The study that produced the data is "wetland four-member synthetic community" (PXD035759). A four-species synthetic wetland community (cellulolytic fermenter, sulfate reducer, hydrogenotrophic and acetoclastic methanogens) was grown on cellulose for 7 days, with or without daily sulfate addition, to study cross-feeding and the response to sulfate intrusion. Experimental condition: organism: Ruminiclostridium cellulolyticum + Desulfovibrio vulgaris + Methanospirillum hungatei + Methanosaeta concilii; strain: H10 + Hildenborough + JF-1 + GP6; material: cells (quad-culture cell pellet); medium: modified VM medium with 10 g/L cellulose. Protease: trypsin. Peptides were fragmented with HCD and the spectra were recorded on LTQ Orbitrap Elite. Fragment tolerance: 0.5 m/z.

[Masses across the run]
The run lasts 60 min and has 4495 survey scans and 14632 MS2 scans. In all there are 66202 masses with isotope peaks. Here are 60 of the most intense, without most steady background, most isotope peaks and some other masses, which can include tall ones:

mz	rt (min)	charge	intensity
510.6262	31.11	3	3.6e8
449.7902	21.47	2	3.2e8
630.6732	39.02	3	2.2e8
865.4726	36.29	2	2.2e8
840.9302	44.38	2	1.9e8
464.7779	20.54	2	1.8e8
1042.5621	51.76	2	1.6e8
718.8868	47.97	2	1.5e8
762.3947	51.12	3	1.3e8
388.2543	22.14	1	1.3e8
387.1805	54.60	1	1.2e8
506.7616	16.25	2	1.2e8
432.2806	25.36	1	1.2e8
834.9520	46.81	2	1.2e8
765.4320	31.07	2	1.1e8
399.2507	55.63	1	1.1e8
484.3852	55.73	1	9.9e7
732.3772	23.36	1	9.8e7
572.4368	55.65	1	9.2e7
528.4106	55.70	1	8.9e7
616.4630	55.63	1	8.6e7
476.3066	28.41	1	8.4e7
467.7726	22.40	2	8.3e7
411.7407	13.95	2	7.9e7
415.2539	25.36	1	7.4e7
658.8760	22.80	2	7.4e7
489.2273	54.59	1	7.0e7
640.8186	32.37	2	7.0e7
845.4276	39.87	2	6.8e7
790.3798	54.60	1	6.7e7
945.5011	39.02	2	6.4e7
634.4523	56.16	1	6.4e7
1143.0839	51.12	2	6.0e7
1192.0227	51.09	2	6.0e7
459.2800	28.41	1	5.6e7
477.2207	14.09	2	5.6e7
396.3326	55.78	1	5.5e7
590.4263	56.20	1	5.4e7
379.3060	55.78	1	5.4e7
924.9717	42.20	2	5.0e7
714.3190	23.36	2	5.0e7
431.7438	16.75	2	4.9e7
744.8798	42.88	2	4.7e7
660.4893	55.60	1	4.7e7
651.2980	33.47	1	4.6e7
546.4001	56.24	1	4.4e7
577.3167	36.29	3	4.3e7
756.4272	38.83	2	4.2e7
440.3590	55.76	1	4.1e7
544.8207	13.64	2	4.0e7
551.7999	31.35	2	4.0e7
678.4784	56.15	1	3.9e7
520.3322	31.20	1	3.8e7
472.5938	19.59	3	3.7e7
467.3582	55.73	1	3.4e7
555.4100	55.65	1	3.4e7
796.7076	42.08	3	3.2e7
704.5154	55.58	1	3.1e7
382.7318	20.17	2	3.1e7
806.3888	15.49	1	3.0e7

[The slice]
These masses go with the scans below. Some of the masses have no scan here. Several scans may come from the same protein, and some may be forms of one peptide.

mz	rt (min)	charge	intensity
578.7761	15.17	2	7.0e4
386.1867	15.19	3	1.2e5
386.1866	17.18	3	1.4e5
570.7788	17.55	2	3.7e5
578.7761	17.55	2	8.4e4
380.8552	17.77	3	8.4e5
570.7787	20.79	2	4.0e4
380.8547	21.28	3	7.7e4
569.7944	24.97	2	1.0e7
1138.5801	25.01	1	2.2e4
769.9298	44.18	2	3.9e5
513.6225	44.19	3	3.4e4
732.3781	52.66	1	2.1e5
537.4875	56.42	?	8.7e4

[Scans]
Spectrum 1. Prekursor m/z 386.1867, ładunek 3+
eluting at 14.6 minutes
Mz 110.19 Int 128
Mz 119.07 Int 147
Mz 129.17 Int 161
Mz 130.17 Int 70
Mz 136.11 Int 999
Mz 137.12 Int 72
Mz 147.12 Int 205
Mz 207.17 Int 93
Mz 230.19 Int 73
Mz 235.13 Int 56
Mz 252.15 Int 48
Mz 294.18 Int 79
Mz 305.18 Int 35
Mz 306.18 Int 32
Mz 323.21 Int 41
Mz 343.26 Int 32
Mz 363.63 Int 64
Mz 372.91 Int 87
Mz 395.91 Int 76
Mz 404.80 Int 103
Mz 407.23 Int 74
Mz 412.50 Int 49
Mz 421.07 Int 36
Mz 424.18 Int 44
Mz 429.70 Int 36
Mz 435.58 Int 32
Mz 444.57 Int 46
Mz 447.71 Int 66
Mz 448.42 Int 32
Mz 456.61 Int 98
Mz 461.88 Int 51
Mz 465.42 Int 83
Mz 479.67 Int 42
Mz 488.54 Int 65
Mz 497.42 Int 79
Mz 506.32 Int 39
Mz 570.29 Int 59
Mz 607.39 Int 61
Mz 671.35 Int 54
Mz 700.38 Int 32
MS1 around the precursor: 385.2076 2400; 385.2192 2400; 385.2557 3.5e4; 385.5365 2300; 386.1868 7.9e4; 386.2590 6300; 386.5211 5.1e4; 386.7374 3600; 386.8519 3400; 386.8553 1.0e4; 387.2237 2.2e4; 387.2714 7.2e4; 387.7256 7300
What each peak is:
y1: 147.12
y3: 407.23
y4: 570.29
y5: 671.35
y6 2+: 404.80
y7 2+: 461.88
b2: 235.13
y1-H2O: 129.17
a2: 207.17
imm H: 110.19
imm Y: 136.11
Leading candidate: YANHTYLM(ox)K
Confidence in the match: secure, 99%
From: Fructose-bisphosphate aldolase (Ccel_2222, B8I4R0)

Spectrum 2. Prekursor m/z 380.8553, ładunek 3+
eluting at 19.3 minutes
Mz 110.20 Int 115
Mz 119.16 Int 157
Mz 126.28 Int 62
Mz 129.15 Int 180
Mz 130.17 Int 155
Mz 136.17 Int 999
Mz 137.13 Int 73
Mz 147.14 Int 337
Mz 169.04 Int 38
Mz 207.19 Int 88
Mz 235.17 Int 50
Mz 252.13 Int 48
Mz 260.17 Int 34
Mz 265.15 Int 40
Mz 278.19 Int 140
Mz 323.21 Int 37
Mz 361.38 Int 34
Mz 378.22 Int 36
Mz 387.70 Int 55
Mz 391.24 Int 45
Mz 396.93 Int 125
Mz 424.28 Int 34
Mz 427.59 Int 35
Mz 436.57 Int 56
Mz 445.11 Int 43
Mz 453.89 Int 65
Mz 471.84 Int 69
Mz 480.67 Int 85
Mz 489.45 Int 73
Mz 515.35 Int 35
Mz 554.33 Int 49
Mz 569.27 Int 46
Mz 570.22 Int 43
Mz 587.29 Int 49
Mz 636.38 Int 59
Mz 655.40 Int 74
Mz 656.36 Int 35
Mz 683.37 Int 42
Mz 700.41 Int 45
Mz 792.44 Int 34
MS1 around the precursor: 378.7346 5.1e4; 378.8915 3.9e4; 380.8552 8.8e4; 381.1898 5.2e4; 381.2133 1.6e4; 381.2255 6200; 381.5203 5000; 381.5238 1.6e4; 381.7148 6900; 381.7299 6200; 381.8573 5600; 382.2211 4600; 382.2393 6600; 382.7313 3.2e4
Relative to scan 1, the neutral mass is about 15.99 Da lighter. The peaks in common include that scan's b2 and y1. Moved by the same mass, divided by the ion's charge: scan 1's y3 to 391.24, y4 to 554.33, y5 to 655.40, y6 2+ to 396.93, y7 2+ to 453.89.
What each peak is:
y1: 147.14
y2: 278.19
y3: 391.24
y4: 554.33
y5: 655.40
y6: 792.44
y6 2+: 396.93
y7 2+: 453.89
b2: 235.17
b5: 587.29
y1-H2O: 129.15
y2-H2O: 260.17
b5-H2O: 569.27
a2: 207.19
y8-NH3 2+ or y8-H2O 2+: 480.67
imm H: 110.20
imm Y: 136.17
y5 M+1: 656.36
Leading candidate: YANHTYLMK
Confidence in the match: secure, 99%
From: Fructose-bisphosphate aldolase (Ccel_2222, B8I4R0)

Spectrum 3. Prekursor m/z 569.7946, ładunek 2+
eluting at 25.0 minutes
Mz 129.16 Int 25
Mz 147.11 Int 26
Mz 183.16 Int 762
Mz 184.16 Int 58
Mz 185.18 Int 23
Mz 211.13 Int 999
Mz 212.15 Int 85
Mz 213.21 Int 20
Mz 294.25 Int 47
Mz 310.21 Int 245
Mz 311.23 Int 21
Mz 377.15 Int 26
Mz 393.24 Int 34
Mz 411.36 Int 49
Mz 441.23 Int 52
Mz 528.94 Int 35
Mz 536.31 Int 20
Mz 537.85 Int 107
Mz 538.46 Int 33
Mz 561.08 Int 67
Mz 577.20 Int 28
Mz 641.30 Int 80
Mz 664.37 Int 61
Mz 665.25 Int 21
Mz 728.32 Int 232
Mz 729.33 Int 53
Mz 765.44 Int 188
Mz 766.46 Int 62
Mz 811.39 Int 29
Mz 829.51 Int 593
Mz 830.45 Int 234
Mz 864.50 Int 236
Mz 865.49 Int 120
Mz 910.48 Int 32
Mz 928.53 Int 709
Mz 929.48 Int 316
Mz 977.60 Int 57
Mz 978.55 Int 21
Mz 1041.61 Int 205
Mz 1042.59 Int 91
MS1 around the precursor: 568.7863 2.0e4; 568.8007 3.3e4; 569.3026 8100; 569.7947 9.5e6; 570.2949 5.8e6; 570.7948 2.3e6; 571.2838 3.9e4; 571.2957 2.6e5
What each peak is:
y1: 147.11
y2: 294.25
y3: 441.23
y5: 641.30
y6: 728.32
y7: 829.51
y8: 928.53
y9: 1041.61
b2: 211.13
b3: 310.21
b4: 411.36
y1-H2O: 129.16
y7-H2O: 811.39
y8-H2O: 910.48
b4-H2O: 393.24
a2: 183.16
y6 M+1: 729.33
y7 M+1: 830.45
y8 M+1: 929.48
y9 M+1: 1042.59
Leading candidate: PLVTSAEM(ox)FK
Confidence in the match: secure, 99%
From: Fructose-bisphosphate aldolase (Ccel_2222, B8I4R0)

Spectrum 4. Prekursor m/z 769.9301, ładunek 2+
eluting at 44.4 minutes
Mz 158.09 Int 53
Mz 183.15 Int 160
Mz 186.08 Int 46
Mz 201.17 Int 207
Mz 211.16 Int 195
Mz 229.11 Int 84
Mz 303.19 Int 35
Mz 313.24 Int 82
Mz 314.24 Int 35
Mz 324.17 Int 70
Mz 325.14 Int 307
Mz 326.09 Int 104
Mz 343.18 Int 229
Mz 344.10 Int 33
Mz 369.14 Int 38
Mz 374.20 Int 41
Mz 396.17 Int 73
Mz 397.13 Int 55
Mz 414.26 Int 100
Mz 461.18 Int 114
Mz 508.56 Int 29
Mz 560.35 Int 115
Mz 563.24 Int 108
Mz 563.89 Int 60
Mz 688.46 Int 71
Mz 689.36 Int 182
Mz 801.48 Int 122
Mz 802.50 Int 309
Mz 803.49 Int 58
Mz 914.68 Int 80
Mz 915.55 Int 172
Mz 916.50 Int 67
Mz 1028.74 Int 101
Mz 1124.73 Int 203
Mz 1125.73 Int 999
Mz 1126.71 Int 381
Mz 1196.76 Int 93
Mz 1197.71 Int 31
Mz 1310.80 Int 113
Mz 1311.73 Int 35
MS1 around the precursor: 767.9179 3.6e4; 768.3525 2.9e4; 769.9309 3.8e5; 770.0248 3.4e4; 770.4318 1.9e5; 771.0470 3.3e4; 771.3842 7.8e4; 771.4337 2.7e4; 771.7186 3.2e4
What each peak is:
y3: 303.19
y4: 374.20
y5: 461.18
y6: 560.35
y7: 689.36
y8: 802.50
y9: 915.55
y10: 1028.74
y11: 1125.73
y11 2+: 563.24
y12: 1196.76
y13: 1310.80
b2: 229.11
b3: 343.18
b4: 414.26
y1-NH3: 158.09
b2-H2O: 211.16
b3-H2O: 325.14
b4-H2O: 396.17
a2: 201.17
y8 M+1: 803.49
y9 M+1: 916.50
y11 M+1: 1126.71
y12 M+1: 1197.71
y13 M+1: 1311.73
Leading candidate: EVNAPLILQ(deam)VSAGAR
Confidence in the match: secure, 98%
From: Fructose-bisphosphate aldolase (Ccel_2222, B8I4R0)

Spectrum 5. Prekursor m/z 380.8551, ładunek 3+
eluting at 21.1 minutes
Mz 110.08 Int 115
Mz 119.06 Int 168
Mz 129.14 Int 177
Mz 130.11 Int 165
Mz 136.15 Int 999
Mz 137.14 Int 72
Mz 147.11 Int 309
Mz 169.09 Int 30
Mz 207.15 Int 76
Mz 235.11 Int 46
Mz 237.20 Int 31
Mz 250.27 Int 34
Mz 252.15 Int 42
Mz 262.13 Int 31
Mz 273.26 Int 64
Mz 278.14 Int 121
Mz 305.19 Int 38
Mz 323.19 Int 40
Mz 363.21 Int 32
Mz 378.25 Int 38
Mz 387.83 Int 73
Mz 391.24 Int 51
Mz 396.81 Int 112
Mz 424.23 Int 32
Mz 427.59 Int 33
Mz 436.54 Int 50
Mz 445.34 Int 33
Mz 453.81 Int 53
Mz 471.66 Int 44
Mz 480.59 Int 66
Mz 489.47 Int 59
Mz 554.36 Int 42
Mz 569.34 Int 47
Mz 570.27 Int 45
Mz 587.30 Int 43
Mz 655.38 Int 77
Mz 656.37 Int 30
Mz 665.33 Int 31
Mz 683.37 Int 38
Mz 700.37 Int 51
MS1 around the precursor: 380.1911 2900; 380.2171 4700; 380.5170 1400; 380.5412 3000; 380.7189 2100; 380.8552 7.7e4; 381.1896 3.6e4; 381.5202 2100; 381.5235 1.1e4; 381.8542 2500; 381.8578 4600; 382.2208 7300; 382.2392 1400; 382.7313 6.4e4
The same precursor as scan 2, but 2 min later. Shared peaks include scan 2's b5, y1, y2, y3, y4, y5, y6 2+ and y7 2+.
What each peak is:
y1: 147.11
y2: 278.14
y3: 391.24
y4: 554.36
y5: 655.38
y6 2+: 396.81
y7 2+: 453.81
b2: 235.11
b5: 587.30
y1-H2O: 129.14
a2: 207.15
imm H: 110.08
imm Y: 136.15
y5 M+1: 656.37
Leading candidate: YANHTYLMK
Confidence in the match: secure, 99%
From: Fructose-bisphosphate aldolase (Ccel_2222, B8I4R0)

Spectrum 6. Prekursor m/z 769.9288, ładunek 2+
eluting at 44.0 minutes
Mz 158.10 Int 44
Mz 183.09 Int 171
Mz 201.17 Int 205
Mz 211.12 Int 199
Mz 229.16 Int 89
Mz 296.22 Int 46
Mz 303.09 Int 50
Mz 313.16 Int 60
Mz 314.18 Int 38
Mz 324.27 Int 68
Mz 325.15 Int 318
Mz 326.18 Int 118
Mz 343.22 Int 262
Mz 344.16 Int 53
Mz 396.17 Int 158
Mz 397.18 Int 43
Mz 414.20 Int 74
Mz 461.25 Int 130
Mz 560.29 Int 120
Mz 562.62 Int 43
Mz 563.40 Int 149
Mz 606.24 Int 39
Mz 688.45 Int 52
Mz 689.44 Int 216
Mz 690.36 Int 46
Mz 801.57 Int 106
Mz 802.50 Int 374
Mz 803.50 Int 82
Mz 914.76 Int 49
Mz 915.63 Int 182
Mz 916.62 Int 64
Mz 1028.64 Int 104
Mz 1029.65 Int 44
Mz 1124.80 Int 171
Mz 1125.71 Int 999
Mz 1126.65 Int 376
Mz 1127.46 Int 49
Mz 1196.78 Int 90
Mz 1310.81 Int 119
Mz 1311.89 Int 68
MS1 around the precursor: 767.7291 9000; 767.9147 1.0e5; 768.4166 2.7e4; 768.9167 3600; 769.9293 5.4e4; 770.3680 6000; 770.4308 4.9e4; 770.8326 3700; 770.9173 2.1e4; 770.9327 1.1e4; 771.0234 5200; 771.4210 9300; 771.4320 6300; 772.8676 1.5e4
Same precursor as scan 4 and at about the same time. Shared peaks include scan 4's y7, y8, y9, y10, y11, y11 2+, y12 and y13.
What each peak is:
y3: 303.09
y5: 461.25
y6: 560.29
y7: 689.44
y8: 802.50
y9: 915.63
y10: 1028.64
y11: 1125.71
y11 2+: 563.40
y12: 1196.78
y13: 1310.81
b2: 229.16
b3: 343.22
b4: 414.20
y1-NH3: 158.10
b2-H2O: 211.12
b3-H2O: 325.15
b4-H2O: 396.17
b6-H2O: 606.24
a2: 201.17
y7 M+1: 690.36
y8 M+1: 803.50
y9 M+1: 916.62
y10 M+1: 1029.65
y11 M+1: 1126.65
y13 M+1: 1311.89
Leading candidate: EVNAPLILQ(deam)VSAGAR
Confidence in the match: secure, 98%
From: Fructose-bisphosphate aldolase (Ccel_2222, B8I4R0)

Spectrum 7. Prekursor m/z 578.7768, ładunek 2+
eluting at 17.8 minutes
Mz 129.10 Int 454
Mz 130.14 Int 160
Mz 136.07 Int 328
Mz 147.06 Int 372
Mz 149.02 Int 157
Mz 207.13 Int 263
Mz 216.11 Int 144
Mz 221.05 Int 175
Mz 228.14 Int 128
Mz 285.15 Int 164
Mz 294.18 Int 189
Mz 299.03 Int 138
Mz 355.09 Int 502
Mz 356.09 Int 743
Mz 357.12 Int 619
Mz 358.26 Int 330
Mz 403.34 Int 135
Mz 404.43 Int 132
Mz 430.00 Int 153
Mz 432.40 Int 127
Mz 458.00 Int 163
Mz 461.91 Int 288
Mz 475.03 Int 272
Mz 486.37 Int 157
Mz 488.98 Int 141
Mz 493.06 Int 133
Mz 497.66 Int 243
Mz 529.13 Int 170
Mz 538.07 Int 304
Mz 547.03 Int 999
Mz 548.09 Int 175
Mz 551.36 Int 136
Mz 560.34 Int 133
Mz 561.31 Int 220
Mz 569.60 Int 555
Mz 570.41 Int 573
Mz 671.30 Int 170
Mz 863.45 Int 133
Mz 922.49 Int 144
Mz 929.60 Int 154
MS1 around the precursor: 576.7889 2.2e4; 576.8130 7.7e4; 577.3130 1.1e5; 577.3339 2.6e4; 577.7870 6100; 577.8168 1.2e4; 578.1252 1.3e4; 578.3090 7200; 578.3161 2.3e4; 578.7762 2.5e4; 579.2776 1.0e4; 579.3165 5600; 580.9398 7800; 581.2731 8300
Same neutral mass as scan 1, at another charge, but 3 min later. The peaks in common include that scan's y1, y4, y5 and y7 2+.
What each peak is:
y1: 147.06
y2: 294.18
y4: 570.41
y5: 671.30
y7: 922.49
y7 2+: 461.91
b4: 486.37
b7: 863.45
b7 2+: 432.40
y1-H2O: 129.10
a2: 207.13
precursor-H2O 2+: 569.60
Leading candidate: YANHTYLM(ox)K
Confidence in the match: secure, 99%
From: Fructose-bisphosphate aldolase (Ccel_2222, B8I4R0)

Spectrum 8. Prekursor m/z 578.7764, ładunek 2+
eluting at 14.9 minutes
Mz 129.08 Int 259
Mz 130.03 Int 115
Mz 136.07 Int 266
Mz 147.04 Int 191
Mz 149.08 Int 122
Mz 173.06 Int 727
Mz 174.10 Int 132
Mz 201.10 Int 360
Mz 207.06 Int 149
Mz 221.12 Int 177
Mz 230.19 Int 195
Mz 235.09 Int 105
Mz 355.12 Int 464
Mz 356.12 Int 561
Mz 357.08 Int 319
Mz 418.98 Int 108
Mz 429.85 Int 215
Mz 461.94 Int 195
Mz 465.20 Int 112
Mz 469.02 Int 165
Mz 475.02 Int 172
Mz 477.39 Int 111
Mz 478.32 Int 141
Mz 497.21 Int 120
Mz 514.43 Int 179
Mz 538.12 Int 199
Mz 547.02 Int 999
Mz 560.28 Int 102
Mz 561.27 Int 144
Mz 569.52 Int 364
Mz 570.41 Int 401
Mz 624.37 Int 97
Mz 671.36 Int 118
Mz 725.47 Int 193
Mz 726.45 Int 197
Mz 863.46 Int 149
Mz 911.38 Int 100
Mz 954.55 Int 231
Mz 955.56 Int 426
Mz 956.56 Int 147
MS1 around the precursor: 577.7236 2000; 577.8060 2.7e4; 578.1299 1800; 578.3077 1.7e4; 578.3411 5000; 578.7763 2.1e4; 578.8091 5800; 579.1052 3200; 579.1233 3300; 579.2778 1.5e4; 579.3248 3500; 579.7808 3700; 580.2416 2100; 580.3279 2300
The same neutral mass as scan 1, in a different charge state and at about the same time. Recurring here: that scan's b2, y1, y4, y5 and y7 2+.
What each peak is:
y1: 147.04
y4: 570.41
y5: 671.36
y7 2+: 461.94
b2: 235.09
b7: 863.46
y1-H2O: 129.08
a2: 207.06
precursor-H2O 2+: 569.52
Leading candidate: YANHTYLM(ox)K
Confidence in the match: secure, 99%
From: Fructose-bisphosphate aldolase (Ccel_2222, B8I4R0)

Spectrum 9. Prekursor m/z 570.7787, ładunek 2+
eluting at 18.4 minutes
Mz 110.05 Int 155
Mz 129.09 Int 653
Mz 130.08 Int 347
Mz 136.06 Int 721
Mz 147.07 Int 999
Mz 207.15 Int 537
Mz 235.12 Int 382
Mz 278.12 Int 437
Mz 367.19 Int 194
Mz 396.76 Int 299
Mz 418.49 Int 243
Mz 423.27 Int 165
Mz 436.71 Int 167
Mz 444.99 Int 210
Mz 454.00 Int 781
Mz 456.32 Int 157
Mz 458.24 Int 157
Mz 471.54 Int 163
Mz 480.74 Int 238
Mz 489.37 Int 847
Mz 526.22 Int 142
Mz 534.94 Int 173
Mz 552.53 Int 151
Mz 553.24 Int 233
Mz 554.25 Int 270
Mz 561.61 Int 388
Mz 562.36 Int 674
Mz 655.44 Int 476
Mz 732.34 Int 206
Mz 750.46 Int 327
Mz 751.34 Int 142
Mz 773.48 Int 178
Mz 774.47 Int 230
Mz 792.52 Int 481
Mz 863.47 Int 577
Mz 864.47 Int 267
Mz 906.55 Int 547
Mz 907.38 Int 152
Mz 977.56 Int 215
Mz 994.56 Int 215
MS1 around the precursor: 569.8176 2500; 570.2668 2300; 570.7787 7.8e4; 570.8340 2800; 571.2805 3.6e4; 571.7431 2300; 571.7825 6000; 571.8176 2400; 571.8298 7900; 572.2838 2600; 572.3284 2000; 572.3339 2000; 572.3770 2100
Same neutral mass as scan 5, at another charge, but 3 min earlier. Shared peaks include scan 5's b2, y1, y4, y5, y6 2+ and y7 2+.
What each peak is:
y1: 147.07
y4: 554.25
y5: 655.44
y6: 792.52
y6 2+: 396.76
y7: 906.55
y7 2+: 454.00
y8: 977.56
y8 2+: 489.37
b2: 235.12
b6: 750.46
b7: 863.47
b8: 994.56
y1-H2O: 129.09
y6-H2O: 774.47
y7-H2O 2+: 444.99
b6-H2O: 732.34
a2: 207.15
a4: 458.24
y2 or y4 2+: 278.12
precursor-H2O 2+: 561.61
imm H: 110.05
b6 M+1: 751.34
b7 M+1: 864.47
y7 M+1: 907.38
Leading candidate: YANHTYLMK
Confidence in the match: secure, 99%
From: Fructose-bisphosphate aldolase (Ccel_2222, B8I4R0)

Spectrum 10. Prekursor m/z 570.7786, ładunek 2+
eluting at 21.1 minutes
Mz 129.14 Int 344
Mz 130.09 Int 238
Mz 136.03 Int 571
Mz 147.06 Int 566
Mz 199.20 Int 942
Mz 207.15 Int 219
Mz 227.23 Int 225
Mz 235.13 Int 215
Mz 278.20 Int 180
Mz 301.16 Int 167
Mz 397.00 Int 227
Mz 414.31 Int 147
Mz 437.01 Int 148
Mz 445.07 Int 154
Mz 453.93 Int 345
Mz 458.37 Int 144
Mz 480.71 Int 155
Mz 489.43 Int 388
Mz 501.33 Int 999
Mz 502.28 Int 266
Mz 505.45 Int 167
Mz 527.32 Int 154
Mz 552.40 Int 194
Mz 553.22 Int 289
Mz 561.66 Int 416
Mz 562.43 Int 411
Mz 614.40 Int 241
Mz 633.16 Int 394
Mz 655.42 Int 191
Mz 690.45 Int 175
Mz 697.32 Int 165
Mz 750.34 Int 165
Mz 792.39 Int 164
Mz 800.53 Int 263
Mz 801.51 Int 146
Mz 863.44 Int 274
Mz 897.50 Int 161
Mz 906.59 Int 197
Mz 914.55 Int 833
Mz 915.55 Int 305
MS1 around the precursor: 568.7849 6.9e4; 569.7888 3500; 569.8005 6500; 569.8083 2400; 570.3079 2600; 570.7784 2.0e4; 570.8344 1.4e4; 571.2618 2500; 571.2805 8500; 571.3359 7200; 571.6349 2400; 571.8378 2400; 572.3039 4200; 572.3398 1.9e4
The same precursor as scan 9, but 3 min later. Recurring here: that scan's b7, y1, y5, y6, y6 2+, y7, y7 2+ and y8 2+.
What each peak is:
y1: 147.06
y2: 278.20
y5: 655.42
y6: 792.39
y6 2+: 397.00
y7: 906.59
y7 2+: 453.93
y8 2+: 489.43
b2: 235.13
b6: 750.34
b7: 863.44
y1-H2O: 129.14
a2: 207.15
precursor-H2O 2+: 561.66
Leading candidate: YANHTYLMK
Confidence in the match: secure, 99%
From: Fructose-bisphosphate aldolase (Ccel_2222, B8I4R0)

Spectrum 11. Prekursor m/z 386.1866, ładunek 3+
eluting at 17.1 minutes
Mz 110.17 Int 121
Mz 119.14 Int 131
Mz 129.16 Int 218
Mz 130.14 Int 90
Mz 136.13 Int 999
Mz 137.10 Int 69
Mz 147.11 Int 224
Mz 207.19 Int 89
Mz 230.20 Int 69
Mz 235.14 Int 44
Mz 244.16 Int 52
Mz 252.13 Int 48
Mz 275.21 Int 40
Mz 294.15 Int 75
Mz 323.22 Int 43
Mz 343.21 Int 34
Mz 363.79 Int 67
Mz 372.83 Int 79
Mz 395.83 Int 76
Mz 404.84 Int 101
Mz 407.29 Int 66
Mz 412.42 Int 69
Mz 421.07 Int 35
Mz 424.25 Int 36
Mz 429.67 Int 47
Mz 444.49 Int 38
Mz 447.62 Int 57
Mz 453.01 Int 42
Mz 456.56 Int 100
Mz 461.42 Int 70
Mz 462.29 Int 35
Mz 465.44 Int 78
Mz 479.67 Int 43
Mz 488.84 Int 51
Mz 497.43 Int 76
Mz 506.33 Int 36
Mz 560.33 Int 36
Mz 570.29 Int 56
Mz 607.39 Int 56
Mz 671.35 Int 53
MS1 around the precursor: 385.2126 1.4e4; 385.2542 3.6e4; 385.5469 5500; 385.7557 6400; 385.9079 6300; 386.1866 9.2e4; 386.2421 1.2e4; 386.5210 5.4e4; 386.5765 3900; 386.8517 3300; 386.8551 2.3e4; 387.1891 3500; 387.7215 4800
The same neutral mass as scan 8, in a different charge state, but 2 min later. Recurring here: scan 8's b2, y1, y4 and y5.
What each peak is:
y1: 147.11
y3: 407.29
y4: 570.29
y5: 671.35
y6 2+: 404.84
b2: 235.14
y1-H2O: 129.16
a2: 207.19
imm H: 110.17
imm Y: 136.13
Leading candidate: YANHTYLM(ox)K
Confidence in the match: secure, 99%
From: Fructose-bisphosphate aldolase (Ccel_2222, B8I4R0)

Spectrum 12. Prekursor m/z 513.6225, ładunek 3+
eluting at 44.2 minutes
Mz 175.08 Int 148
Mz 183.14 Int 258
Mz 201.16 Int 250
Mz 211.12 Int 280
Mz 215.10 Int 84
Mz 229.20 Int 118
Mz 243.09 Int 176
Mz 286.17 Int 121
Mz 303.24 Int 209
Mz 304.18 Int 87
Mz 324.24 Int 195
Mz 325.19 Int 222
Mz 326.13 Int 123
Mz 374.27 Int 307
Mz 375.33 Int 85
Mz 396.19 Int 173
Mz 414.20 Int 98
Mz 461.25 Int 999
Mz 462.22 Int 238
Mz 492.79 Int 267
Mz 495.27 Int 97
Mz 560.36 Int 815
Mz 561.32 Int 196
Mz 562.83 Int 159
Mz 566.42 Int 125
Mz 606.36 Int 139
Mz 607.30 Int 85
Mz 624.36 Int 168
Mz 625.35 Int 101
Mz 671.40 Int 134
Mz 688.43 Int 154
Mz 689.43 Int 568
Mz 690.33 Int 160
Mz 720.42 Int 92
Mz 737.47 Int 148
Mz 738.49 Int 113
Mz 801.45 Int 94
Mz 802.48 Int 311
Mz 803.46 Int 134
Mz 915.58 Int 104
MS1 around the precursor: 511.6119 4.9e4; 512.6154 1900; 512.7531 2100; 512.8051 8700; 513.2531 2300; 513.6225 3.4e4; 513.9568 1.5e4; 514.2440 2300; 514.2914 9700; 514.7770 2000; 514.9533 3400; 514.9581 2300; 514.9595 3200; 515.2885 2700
Same neutral mass as scan 4, at another charge and at about the same time. Recurring here: that scan's b4, y3, y4, y5, y6, y7, y8 and y9.
What each peak is:
y1: 175.08
y3: 303.24
y4: 374.27
y5: 461.25
y6: 560.36
y7: 689.43
y8: 802.48
y9: 915.58
b2: 229.20
b4: 414.20
b6: 624.36
b7: 737.47
y3-NH3: 286.17
y7-H2O: 671.40
b2-H2O: 211.12
b3-H2O: 325.19
b4-H2O: 396.19
b6-H2O: 606.36
a2: 201.16
y4 M+1: 375.33
y5 M+1: 462.22
y6 M+1: 561.32
y7 M+1: 690.33
y8 M+1: 803.46
Leading candidate: EVNAPLILQ(deam)VSAGAR
Confidence in the match: probable, 90%
From: Fructose-bisphosphate aldolase (Ccel_2222, B8I4R0)

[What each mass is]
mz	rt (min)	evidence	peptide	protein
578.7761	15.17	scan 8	YANHTYLM(ox)K	Fructose-bisphosphate aldolase (B8I4R0)
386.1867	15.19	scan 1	YANHTYLM(ox)K	Fructose-bisphosphate aldolase (B8I4R0)
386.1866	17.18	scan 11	YANHTYLM(ox)K	Fructose-bisphosphate aldolase (B8I4R0)
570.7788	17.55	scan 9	YANHTYLMK	Fructose-bisphosphate aldolase (B8I4R0)
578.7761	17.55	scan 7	YANHTYLM(ox)K	Fructose-bisphosphate aldolase (B8I4R0)
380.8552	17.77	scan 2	YANHTYLMK	Fructose-bisphosphate aldolase (B8I4R0)
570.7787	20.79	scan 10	YANHTYLMK	Fructose-bisphosphate aldolase (B8I4R0)
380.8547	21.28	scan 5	YANHTYLMK	Fructose-bisphosphate aldolase (B8I4R0)
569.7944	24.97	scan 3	PLVTSAEM(ox)FK	Fructose-bisphosphate aldolase (B8I4R0)
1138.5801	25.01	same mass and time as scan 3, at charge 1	PLVTSAEM(ox)FK	Fructose-bisphosphate aldolase (B8I4R0)
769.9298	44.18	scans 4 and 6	EVNAPLILQ(deam)VSAGAR	Fructose-bisphosphate aldolase (B8I4R0)
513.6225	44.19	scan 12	EVNAPLILQ(deam)VSAGAR	Fructose-bisphosphate aldolase (B8I4R0)
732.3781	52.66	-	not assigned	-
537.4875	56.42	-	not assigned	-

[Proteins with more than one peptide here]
- Scans 1, 2, 3, 4, 5, 6, 7, 8, 9, 10, 11 and 12: 3 peptides of Fructose-bisphosphate aldolase (Ccel_2222, B8I4R0). These scans cover residues 2-11, 40-54 and 56-64 of its 311 residues.